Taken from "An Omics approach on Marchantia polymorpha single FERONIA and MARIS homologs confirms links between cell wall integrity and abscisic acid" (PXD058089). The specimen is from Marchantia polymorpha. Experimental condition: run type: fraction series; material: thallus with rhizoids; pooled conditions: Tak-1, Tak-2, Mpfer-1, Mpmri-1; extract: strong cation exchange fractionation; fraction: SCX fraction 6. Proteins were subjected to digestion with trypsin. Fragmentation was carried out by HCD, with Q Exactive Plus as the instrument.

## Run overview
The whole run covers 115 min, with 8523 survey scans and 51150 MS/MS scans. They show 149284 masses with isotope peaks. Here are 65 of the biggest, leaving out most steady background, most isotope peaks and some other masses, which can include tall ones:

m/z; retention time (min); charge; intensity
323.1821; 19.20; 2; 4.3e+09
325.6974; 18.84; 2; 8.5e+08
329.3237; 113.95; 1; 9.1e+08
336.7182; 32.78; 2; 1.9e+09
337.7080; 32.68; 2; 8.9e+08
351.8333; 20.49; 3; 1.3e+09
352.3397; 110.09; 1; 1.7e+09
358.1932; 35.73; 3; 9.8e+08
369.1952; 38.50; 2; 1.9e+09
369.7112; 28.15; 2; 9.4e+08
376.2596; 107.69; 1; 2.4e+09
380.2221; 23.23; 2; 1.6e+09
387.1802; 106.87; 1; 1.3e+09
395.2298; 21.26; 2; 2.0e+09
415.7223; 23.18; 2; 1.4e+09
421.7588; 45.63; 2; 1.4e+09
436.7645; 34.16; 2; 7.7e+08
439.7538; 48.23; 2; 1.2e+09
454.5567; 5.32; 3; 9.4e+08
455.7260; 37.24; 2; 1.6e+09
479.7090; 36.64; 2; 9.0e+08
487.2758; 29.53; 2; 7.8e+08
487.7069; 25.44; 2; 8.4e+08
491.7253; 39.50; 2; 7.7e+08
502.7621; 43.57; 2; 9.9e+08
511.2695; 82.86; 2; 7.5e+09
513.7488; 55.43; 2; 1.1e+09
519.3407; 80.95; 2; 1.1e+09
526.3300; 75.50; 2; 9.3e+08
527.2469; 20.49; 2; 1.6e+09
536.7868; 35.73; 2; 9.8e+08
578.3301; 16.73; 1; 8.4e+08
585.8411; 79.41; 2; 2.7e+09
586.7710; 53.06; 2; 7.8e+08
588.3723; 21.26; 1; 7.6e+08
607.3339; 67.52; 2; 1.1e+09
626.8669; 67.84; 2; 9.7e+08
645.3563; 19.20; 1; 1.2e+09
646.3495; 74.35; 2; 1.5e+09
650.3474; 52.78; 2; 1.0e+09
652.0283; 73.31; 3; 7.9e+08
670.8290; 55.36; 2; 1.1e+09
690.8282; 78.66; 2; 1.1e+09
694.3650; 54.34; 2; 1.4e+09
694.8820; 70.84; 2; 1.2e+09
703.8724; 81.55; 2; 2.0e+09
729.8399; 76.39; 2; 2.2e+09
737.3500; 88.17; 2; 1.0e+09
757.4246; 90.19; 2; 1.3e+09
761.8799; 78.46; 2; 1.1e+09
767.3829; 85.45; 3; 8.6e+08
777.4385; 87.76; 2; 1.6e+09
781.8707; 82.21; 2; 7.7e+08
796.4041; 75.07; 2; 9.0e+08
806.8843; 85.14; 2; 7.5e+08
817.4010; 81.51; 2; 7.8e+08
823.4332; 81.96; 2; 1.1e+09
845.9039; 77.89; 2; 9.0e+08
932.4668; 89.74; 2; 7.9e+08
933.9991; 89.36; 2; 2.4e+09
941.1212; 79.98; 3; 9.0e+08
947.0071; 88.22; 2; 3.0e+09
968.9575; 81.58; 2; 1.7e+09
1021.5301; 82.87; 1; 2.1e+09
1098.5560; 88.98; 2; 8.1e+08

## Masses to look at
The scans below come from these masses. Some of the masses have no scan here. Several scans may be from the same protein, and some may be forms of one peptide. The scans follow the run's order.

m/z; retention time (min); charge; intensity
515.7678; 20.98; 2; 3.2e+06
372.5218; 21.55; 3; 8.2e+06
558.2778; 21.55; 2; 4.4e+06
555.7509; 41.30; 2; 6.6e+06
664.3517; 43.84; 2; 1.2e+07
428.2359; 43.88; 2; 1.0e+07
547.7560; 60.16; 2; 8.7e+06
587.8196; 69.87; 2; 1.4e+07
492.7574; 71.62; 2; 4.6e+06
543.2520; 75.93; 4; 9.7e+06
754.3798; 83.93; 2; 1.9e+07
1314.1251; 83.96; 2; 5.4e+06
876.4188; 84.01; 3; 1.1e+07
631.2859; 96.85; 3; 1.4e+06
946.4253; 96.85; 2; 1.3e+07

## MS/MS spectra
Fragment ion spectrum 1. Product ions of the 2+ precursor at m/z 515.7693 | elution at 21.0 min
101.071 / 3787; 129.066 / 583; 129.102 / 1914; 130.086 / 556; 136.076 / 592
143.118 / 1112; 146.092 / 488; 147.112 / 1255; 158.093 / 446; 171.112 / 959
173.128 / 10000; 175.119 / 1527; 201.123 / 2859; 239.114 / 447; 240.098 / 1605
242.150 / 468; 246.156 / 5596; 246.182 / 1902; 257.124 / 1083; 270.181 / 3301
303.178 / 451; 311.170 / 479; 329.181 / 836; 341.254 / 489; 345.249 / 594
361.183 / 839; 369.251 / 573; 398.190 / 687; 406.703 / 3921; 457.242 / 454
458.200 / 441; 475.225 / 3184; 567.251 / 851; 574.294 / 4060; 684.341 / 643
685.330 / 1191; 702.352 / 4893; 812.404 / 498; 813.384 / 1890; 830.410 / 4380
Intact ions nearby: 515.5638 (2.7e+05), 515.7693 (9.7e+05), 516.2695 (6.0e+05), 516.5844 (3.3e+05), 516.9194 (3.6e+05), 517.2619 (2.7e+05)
Ion assignments:
173.13  a2
246.16  y2
702.35  y6
830.41  y7
574.29  y5
406.70  y7-H2O^2
101.07  Imm-Q
475.23  y4
201.12  b2
813.38  y7-NH3
175.12  y1
685.33  y6-NH3
257.12  int. QQ
361.18  y3
329.18  b3
684.34  y6-H2O
812.40  y7-H2O
311.17  b3-H2O
242.15  int. LQ
457.24  b4
158.09  y1-NH3
458.20  y4-NH3
Putative IDs:
1. SLQQVNDAR (confidence 0.99)
Protein: Probable ATP-dependent 6-phosphofructokinase (AXG93_2528s1340, A0A176WNN5)

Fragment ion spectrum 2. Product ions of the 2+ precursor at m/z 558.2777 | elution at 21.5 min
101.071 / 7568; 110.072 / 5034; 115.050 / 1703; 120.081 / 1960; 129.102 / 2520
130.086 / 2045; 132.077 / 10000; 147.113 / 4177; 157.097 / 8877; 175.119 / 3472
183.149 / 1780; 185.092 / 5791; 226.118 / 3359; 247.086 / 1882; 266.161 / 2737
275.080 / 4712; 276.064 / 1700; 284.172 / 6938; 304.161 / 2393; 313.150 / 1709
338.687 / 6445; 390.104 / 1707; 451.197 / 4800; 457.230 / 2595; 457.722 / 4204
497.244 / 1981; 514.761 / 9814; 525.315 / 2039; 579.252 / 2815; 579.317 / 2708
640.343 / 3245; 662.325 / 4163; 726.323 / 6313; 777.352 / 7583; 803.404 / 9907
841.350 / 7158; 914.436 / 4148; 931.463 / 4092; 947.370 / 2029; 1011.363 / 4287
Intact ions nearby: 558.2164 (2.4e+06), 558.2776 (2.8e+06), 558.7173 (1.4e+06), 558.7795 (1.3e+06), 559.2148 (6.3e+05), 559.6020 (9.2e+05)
Ion assignments:
803.40  y6
514.76  y8^2
157.10  a2
101.07  Imm-Q
284.17  y2
185.09  b2
110.07  Imm-H
457.72  y7-NH3^2
147.11  y1
914.44  y7-NH3
931.46  y7
226.12  int. PQ
640.34  y5
266.16  y2-H2O
457.23  y7-H2O^2
129.10  y1-H2O
130.09  y1-NH3
525.32  y4
313.15  b3
Putative IDs:
1. SPQYDQIHK (confidence 0.99)
Protein: Eukaryotic translation initiation factor 3 subunit L (AXG93_246s1010, A0A176WAH9)
Probably mixed in: NC(+57.02)DFQM(+15.99)ER, charge 2, m/z 558.22; its peaks: y1 175.12, b2 275.08, y2 304.16, y3 451.20, y4 579.25, y5 726.32, y6 841.35

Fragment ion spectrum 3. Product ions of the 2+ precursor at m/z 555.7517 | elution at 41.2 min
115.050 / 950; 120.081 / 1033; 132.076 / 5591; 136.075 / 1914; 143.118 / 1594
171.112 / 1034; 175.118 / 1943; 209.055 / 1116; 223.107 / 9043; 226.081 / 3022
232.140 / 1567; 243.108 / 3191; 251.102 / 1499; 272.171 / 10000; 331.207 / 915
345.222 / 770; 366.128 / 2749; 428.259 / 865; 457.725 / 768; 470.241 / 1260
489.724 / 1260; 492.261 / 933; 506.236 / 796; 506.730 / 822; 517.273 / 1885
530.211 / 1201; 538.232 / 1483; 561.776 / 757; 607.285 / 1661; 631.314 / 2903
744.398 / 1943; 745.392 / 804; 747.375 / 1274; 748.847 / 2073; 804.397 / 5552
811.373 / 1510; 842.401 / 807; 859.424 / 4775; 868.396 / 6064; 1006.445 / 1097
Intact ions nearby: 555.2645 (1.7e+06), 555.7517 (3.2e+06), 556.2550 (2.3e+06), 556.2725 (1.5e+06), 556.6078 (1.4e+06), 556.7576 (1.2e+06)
Ion assignments:
868.40  y8
804.40  y8-CH4SO
243.11  b2
226.08  b2-NH3
175.12  y1
607.29  y5
232.14  y2
811.37  y7
747.38  y7-CH4SO
489.72  y9-H2O^2
120.08  Imm-F
492.26  y4
428.26  y4-CH4SO
345.22  y3
Putative IDs:
1. NQGGFDM(+15.99)LGR (confidence 0.99)
Protein: Probable ATP-dependent 6-phosphofructokinase (AXG93_2528s1340, A0A176WNN5)

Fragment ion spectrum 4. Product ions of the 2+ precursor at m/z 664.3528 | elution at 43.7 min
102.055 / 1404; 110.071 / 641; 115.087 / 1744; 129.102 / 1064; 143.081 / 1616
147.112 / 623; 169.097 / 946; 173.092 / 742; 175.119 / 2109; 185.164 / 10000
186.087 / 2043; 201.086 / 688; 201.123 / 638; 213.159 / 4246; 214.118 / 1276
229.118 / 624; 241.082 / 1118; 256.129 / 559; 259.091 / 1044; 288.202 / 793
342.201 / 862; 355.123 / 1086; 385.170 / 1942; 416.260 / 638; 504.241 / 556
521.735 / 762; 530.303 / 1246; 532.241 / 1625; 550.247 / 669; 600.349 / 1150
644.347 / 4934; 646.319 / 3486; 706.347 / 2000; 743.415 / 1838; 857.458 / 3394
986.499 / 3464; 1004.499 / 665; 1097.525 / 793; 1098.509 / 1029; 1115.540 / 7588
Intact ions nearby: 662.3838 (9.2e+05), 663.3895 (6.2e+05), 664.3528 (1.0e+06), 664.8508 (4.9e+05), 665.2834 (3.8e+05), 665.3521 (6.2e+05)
Ion assignments:
185.16  a2
1115.54  y9
644.35  y5
213.16  b2
986.50  y8
857.46  y7
175.12  y1
743.42  y6
102.06  Imm-E
214.12  int. NV
530.30  y4
241.08  int. EE-H2O
259.09  int. EE
1098.51  y9-NH3
342.20  b3
1097.53  y9-H2O
288.20  y2
416.26  y3
201.12  int. VE-CO
229.12  int. VE
Putative IDs:
1. LVEENVNNQLR (confidence 0.99)
Protein: Eukaryotic translation initiation factor 3 subunit L (AXG93_246s1010, A0A176WAH9)

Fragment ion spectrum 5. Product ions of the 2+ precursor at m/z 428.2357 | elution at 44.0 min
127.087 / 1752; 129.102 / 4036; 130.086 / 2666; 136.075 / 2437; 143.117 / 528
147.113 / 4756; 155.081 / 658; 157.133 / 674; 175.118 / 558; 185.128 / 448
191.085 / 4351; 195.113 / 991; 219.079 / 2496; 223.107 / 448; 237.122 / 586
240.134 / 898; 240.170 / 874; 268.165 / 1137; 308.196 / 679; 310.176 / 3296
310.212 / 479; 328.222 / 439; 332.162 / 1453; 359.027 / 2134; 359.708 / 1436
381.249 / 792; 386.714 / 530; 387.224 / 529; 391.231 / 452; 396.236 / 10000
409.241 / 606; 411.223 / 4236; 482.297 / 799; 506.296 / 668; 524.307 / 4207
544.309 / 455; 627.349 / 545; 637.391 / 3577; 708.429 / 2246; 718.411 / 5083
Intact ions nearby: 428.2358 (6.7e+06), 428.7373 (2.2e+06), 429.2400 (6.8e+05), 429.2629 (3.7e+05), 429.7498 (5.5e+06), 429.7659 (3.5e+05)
Ion assignments:
396.24  parent-CH4SO^2
147.11  y1
191.09  a2
411.22  y3
524.31  y4
129.10  y1-H2O
637.39  y5
310.18  y2
130.09  y1-NH3
219.08  b2
136.08  Imm-Y
708.43  y6
332.16  b3
268.17  b3-CH4SO
482.30  b5-CH4SO
381.25  b4-CH4SO
157.13  int. AL-CO
506.30  y4-H2O
155.08  b2-CH4SO
310.21  int. LLT-H2O
185.13  int. AL
328.22  int. LLT
Putative IDs:
1. M(+15.99)ALLTYK (confidence 0.99)
Protein: Eukaryotic translation initiation factor 3 subunit L (AXG93_246s1010, A0A176WAH9)

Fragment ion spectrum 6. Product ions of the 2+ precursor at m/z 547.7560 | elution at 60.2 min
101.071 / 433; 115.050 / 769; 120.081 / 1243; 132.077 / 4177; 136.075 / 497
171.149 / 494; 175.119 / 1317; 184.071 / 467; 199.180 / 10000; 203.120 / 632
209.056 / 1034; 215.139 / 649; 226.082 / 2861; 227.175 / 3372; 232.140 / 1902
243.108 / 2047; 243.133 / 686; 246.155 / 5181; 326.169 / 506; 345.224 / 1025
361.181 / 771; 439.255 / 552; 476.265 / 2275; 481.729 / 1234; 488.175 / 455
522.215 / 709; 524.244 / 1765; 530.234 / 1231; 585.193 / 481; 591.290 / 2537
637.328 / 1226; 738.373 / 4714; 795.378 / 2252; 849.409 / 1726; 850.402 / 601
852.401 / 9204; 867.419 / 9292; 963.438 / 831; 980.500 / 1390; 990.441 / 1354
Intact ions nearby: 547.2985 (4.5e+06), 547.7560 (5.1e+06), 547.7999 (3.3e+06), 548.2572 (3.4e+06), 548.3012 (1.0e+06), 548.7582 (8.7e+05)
Compared with scan 3, this peptide measures about 15.99 Da lighter. Shared peaks include scan 3's b2, y1, y2 and y3. Shifted by that mass: scan 3's y4 to 476.27, y5 to 591.29, y7 to 795.38, y8 to 852.40.
Ion assignments:
852.40  y8
226.08  b2-NH3
591.29  y5
476.27  y4
795.38  y7
243.11  b2
232.14  y2
175.12  y1
120.08  Imm-F
481.73  y9-H2O^2
345.22  y3
963.44  y9-NH3
101.07  Imm-Q
Putative IDs:
1. NQGGFDMLGR (confidence 0.99)
Protein: Probable ATP-dependent 6-phosphofructokinase (AXG93_2528s1340, A0A176WNN5)

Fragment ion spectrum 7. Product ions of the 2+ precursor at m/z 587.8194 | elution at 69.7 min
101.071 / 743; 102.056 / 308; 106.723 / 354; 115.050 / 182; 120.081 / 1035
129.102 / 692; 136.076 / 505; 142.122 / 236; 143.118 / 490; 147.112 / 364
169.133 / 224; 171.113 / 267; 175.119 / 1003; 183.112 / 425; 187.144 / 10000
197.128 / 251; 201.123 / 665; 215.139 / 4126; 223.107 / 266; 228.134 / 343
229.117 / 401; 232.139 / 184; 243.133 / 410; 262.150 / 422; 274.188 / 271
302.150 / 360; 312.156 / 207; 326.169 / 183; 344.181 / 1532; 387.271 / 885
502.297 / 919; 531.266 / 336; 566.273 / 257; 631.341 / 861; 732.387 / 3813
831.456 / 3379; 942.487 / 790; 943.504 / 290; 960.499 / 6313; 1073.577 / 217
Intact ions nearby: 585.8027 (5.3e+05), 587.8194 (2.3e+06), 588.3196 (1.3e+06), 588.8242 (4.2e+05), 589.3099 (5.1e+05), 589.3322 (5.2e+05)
Ion assignments:
187.14  a2
960.50  y8
215.14  b2
732.39  y6
831.46  y7
344.18  b3
175.12  y1
502.30  y4
387.27  y3
631.34  y5
942.49  y8-H2O
201.12  int. VT
183.11  int. VT-H2O
243.13  int. LE
229.12  int. EV
102.06  Imm-E
274.19  y2
197.13  b2-H2O
1073.58  y9
326.17  b3-H2O
Putative IDs:
1. TLEVTEDLVR (confidence 0.99)
Protein: Probable ATP-dependent 6-phosphofructokinase (AXG93_2528s1340, A0A176WNN5)

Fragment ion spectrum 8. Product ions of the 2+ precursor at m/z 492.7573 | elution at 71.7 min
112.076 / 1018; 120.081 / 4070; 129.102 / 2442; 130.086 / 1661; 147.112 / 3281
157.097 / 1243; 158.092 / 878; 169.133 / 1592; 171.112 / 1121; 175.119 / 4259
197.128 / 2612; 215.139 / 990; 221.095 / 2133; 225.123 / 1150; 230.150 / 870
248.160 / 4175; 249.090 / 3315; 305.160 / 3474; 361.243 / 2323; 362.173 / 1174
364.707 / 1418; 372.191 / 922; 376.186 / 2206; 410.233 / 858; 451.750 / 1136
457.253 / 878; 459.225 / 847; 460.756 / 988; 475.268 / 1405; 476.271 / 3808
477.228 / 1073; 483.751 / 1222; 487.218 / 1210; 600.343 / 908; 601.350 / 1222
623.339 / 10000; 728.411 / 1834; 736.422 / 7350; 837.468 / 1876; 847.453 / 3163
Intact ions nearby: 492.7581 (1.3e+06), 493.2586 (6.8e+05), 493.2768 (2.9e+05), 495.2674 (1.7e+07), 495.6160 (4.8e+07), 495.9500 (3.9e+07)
Ion assignments:
623.34  y5
736.42  y6
248.16  y2
120.08  Imm-F
476.27  y4
249.09  b2
147.11  y1
197.13  int. TL-H2O
129.10  y1-H2O
361.24  y3
376.19  int. LFD
221.10  a2
837.47  y7
130.09  y1-NH3
483.75  parent-H2O^2
362.17  b3
215.14  int. TL
460.76  parent-CH4SO^2
230.15  y2-H2O
410.23  y7-H2O^2
Putative IDs:
1. M(+15.99)TLFDITK (confidence 0.99)
Protein: Probable ATP-dependent 6-phosphofructokinase (AXG93_2528s1340, A0A176WNN5)

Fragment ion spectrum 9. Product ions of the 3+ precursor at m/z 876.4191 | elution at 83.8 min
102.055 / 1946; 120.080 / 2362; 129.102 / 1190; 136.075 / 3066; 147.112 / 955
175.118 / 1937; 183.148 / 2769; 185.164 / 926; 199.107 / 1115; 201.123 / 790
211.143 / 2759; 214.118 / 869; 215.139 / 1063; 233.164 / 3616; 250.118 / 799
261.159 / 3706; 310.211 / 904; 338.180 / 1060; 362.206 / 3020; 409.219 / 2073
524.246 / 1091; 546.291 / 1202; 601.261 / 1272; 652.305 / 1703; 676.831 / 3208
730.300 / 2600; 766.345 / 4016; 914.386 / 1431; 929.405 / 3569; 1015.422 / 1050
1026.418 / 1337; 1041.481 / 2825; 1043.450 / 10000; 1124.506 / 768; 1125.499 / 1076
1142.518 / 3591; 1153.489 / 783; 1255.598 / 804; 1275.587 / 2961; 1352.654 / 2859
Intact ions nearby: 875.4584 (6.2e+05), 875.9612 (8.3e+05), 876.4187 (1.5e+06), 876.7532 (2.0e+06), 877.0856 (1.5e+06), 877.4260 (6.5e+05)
Ion assignments:
1043.45  y8
766.35  y6
261.16  b2
233.16  a2
1142.52  y9
929.41  y7
676.83  y11^2
136.08  Imm-Y
362.21  b3
1275.59  b11
1352.65  y11
1041.48  y17^2
183.15  int. PL-CO
211.14  int. PL
730.30  int. PPNYEE
120.08  Imm-F
409.22  y3
102.06  Imm-E
175.12  y1
652.31  y5
1026.42  y8-NH3
601.26  int. PPNYE
546.29  b5
199.11  int. TP
524.25  y4
1125.50  y9-NH3
215.14  int. IT
338.18  y2
310.21  int. PLV
214.12  int. VN
1255.60  y10
1124.51  y9-H2O
Putative IDs:
1. FITPSPPNYEEPLVNYNQDAYR (confidence 0.99)
Protein: Eukaryotic translation initiation factor 3 subunit L (AXG93_246s1010, A0A176WAH9)

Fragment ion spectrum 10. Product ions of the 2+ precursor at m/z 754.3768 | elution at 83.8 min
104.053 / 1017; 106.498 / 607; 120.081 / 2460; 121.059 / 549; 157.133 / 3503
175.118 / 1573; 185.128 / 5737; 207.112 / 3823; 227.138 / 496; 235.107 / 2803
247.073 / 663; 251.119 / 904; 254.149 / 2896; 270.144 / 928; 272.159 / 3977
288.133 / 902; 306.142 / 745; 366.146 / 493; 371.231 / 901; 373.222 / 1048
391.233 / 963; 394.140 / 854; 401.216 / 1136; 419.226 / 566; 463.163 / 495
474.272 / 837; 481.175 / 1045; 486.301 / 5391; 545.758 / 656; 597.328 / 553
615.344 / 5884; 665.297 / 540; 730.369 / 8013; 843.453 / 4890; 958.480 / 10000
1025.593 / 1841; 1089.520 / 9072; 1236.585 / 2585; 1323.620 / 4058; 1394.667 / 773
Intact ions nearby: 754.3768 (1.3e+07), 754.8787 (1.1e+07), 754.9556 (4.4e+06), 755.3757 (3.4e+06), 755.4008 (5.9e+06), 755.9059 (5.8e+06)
Ion assignments:
958.48  y8
1089.52  y9
730.37  y6
615.34  y5
185.13  b2
486.30  y4
843.45  y7
1323.62  y11
272.16  b3
207.11  int. SF-CO
157.13  a2
254.15  b3-H2O
235.11  int. SF
1236.59  y10
120.08  Imm-F
175.12  y1
401.22  b4-H2O
481.18  int. SFMD
104.05  Imm-M
391.23  a4
288.13  int. ASF-H2O
394.14  int. FMD
1394.67  y12
306.14  int. ASF
247.07  int. MD
419.23  b4
597.33  y5-H2O
665.30  b6
366.15  int. SFM
Putative IDs:
1. LASFMDIDEPTLR (confidence 0.99)
Protein: Eukaryotic translation initiation factor 3 subunit L (AXG93_246s1010, A0A176WAH9)

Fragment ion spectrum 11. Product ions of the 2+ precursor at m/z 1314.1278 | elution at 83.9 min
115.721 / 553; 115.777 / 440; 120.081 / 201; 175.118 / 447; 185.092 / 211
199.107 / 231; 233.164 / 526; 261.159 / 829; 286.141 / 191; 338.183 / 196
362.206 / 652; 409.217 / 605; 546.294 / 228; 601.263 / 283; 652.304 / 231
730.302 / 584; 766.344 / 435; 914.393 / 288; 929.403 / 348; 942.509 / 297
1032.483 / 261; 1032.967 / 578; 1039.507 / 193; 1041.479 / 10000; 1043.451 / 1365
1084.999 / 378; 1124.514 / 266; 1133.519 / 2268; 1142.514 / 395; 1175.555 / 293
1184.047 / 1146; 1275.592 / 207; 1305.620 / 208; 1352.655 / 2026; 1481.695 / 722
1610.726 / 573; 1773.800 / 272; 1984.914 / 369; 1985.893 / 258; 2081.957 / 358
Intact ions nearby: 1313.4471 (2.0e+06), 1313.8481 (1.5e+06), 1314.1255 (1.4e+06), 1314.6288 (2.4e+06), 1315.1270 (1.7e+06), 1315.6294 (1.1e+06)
The same neutral mass as scan 9, in a different charge state and at about the same time. Recurring here: that scan's y3, y5, y6, y7, y8, y9, y11 and y17^2.
Ion assignments:
1041.48  y17^2
1133.52  y19^2
1352.66  y11
1043.45  y8
1184.05  y20^2
261.16  b2
1481.70  y12
362.21  b3
409.22  y3
730.30  int. PPNYEE
1032.97  y17-NH3^2
1610.73  y13
233.16  a2
175.12  y1
766.34  y6
1142.51  y9
1085.00  y18^2
1984.91  y16
2081.96  y17
929.40  y7
601.26  int. PPNYE
1773.80  y14
1124.51  y9-H2O
1032.48  y17-H2O^2
199.11  int. TP
652.30  y5
546.29  b5
185.09  int. PS
1305.62  parent-NH3^2
1275.59  b11
120.08  Imm-F
338.18  y2
286.14  int. TPS
Putative IDs:
1. FITPSPPNYEEPLVNYNQDAYR (confidence 0.99)
Protein: Eukaryotic translation initiation factor 3 subunit L (AXG93_246s1010, A0A176WAH9)

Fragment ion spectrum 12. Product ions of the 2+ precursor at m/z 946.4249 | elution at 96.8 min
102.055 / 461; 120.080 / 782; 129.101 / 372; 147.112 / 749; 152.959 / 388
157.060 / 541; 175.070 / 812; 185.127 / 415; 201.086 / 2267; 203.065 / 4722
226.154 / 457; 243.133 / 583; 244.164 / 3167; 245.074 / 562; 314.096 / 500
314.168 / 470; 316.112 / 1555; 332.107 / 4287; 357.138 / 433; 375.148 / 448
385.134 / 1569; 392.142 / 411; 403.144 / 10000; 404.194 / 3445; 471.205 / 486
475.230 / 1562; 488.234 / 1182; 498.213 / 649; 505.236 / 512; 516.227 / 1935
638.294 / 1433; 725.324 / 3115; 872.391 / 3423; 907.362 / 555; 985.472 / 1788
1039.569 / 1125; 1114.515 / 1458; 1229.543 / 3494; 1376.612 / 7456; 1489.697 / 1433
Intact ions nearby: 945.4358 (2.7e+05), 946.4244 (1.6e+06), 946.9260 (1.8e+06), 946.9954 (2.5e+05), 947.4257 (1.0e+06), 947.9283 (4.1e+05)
Ion assignments:
403.14  b4
1376.61  y11
203.07  b2
332.11  b3
1229.54  y10
404.19  y3
872.39  y7
244.16  y2
725.32  y6
201.09  int. EA
516.23  b5
985.47  y8
385.13  b4-H2O
475.23  y4
316.11  int. DEA
1114.52  y9
638.29  y5
1489.70  y12
488.23  a5
175.07  a2
120.08  Imm-F
147.11  y1
498.21  b5-H2O
243.13  int. EL
245.07  int. DE
907.36  b8
314.10  b3-H2O
314.17  int. EAI
102.06  Imm-E
226.15  y2-H2O
375.15  a4
185.13  int. AI
392.14  int. FDE
129.10  y1-H2O
Putative IDs:
1. SDEAIFDELFSYAC(+57.02)PK (confidence 0.99)
Protein: Eukaryotic translation initiation factor 3 subunit L (AXG93_246s1010, A0A176WAH9)

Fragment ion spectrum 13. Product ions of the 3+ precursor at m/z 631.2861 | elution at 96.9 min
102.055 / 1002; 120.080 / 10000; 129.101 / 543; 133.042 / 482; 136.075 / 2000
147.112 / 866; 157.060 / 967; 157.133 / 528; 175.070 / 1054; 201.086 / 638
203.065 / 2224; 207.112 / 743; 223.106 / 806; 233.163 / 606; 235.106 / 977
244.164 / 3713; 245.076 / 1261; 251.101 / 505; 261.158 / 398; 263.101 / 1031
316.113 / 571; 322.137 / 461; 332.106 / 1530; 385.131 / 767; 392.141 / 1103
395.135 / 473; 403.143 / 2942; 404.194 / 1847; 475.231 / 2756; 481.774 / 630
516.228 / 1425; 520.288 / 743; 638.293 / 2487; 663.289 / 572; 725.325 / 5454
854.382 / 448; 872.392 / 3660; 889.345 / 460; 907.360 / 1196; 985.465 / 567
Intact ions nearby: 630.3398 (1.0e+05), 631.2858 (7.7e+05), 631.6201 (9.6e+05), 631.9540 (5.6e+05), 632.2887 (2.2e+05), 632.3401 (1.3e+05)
Same neutral mass as scan 12, in a different charge state and at about the same time. Shared peaks include that scan's y1, y2, y3, y4, y5, y6, y7 and y8.
Ion assignments:
120.08  Imm-F
725.33  y6
244.16  y2
872.39  y7
403.14  b4
475.23  y4
638.29  y5
203.07  b2
136.08  Imm-Y
404.19  y3
332.11  b3
516.23  b5
245.08  int. DE
907.36  b8
392.14  int. FDE
175.07  a2
263.10  int. FD
102.06  Imm-E
235.11  int. FS
147.11  y1
223.11  int. SY-CO
385.13  b4-H2O
207.11  int. FS-CO
201.09  int. EA
233.16  int. IF-CO
663.29  b6
316.11  int. DEA
985.47  y8
129.10  y1-H2O
251.10  int. SY
133.04  Imm-C(cam)
395.14  int. YAC(+57.02)
322.14  int. SYA
889.35  b8-H2O
854.38  y7-H2O
261.16  int. IF
Putative IDs:
1. SDEAIFDELFSYAC(+57.02)PK (confidence 0.99)
Protein: Eukaryotic translation initiation factor 3 subunit L (AXG93_246s1010, A0A176WAH9)

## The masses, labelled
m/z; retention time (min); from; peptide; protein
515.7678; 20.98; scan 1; SLQQVNDAR; Probable ATP-dependent 6-phosphofructokinase (A0A176WNN5)
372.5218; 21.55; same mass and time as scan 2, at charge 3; SPQYDQIHK; Eukaryotic translation initiation factor 3 subunit L (A0A176WAH9)
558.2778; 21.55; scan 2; SPQYDQIHK; Eukaryotic translation initiation factor 3 subunit L (A0A176WAH9)
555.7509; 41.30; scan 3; NQGGFDM(+15.99)LGR; Probable ATP-dependent 6-phosphofructokinase (A0A176WNN5)
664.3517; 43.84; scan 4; LVEENVNNQLR; Eukaryotic translation initiation factor 3 subunit L (A0A176WAH9)
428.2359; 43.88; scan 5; M(+15.99)ALLTYK; Eukaryotic translation initiation factor 3 subunit L (A0A176WAH9)
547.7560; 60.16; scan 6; NQGGFDMLGR; Probable ATP-dependent 6-phosphofructokinase (A0A176WNN5)
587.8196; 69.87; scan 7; TLEVTEDLVR; Probable ATP-dependent 6-phosphofructokinase (A0A176WNN5)
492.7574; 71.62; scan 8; M(+15.99)TLFDITK; Probable ATP-dependent 6-phosphofructokinase (A0A176WNN5)
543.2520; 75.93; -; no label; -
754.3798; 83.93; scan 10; LASFMDIDEPTLR; Eukaryotic translation initiation factor 3 subunit L (A0A176WAH9)
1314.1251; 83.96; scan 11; FITPSPPNYEEPLVNYNQDAYR; Eukaryotic translation initiation factor 3 subunit L (A0A176WAH9)
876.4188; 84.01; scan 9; FITPSPPNYEEPLVNYNQDAYR; Eukaryotic translation initiation factor 3 subunit L (A0A176WAH9)
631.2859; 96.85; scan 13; SDEAIFDELFSYAC(+57.02)PK; Eukaryotic translation initiation factor 3 subunit L (A0A176WAH9)
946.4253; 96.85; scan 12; SDEAIFDELFSYAC(+57.02)PK; Eukaryotic translation initiation factor 3 subunit L (A0A176WAH9)

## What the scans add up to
- Scans 1, 3, 6, 7 and 8: 4 peptides of Probable ATP-dependent 6-phosphofructokinase (AXG93_2528s1340, A0A176WNN5). These scans cover residues 137-146, 150-159, 166-174 and 297-304 of its 620 residues.
- Scans 2, 4, 5, 9, 10, 11, 12 and 13: 6 peptides of Eukaryotic translation initiation factor 3 subunit L (AXG93_246s1010, A0A176WAH9). These scans cover residues 375-383, 404-414, 427-464 and 498-517 of its 579 residues.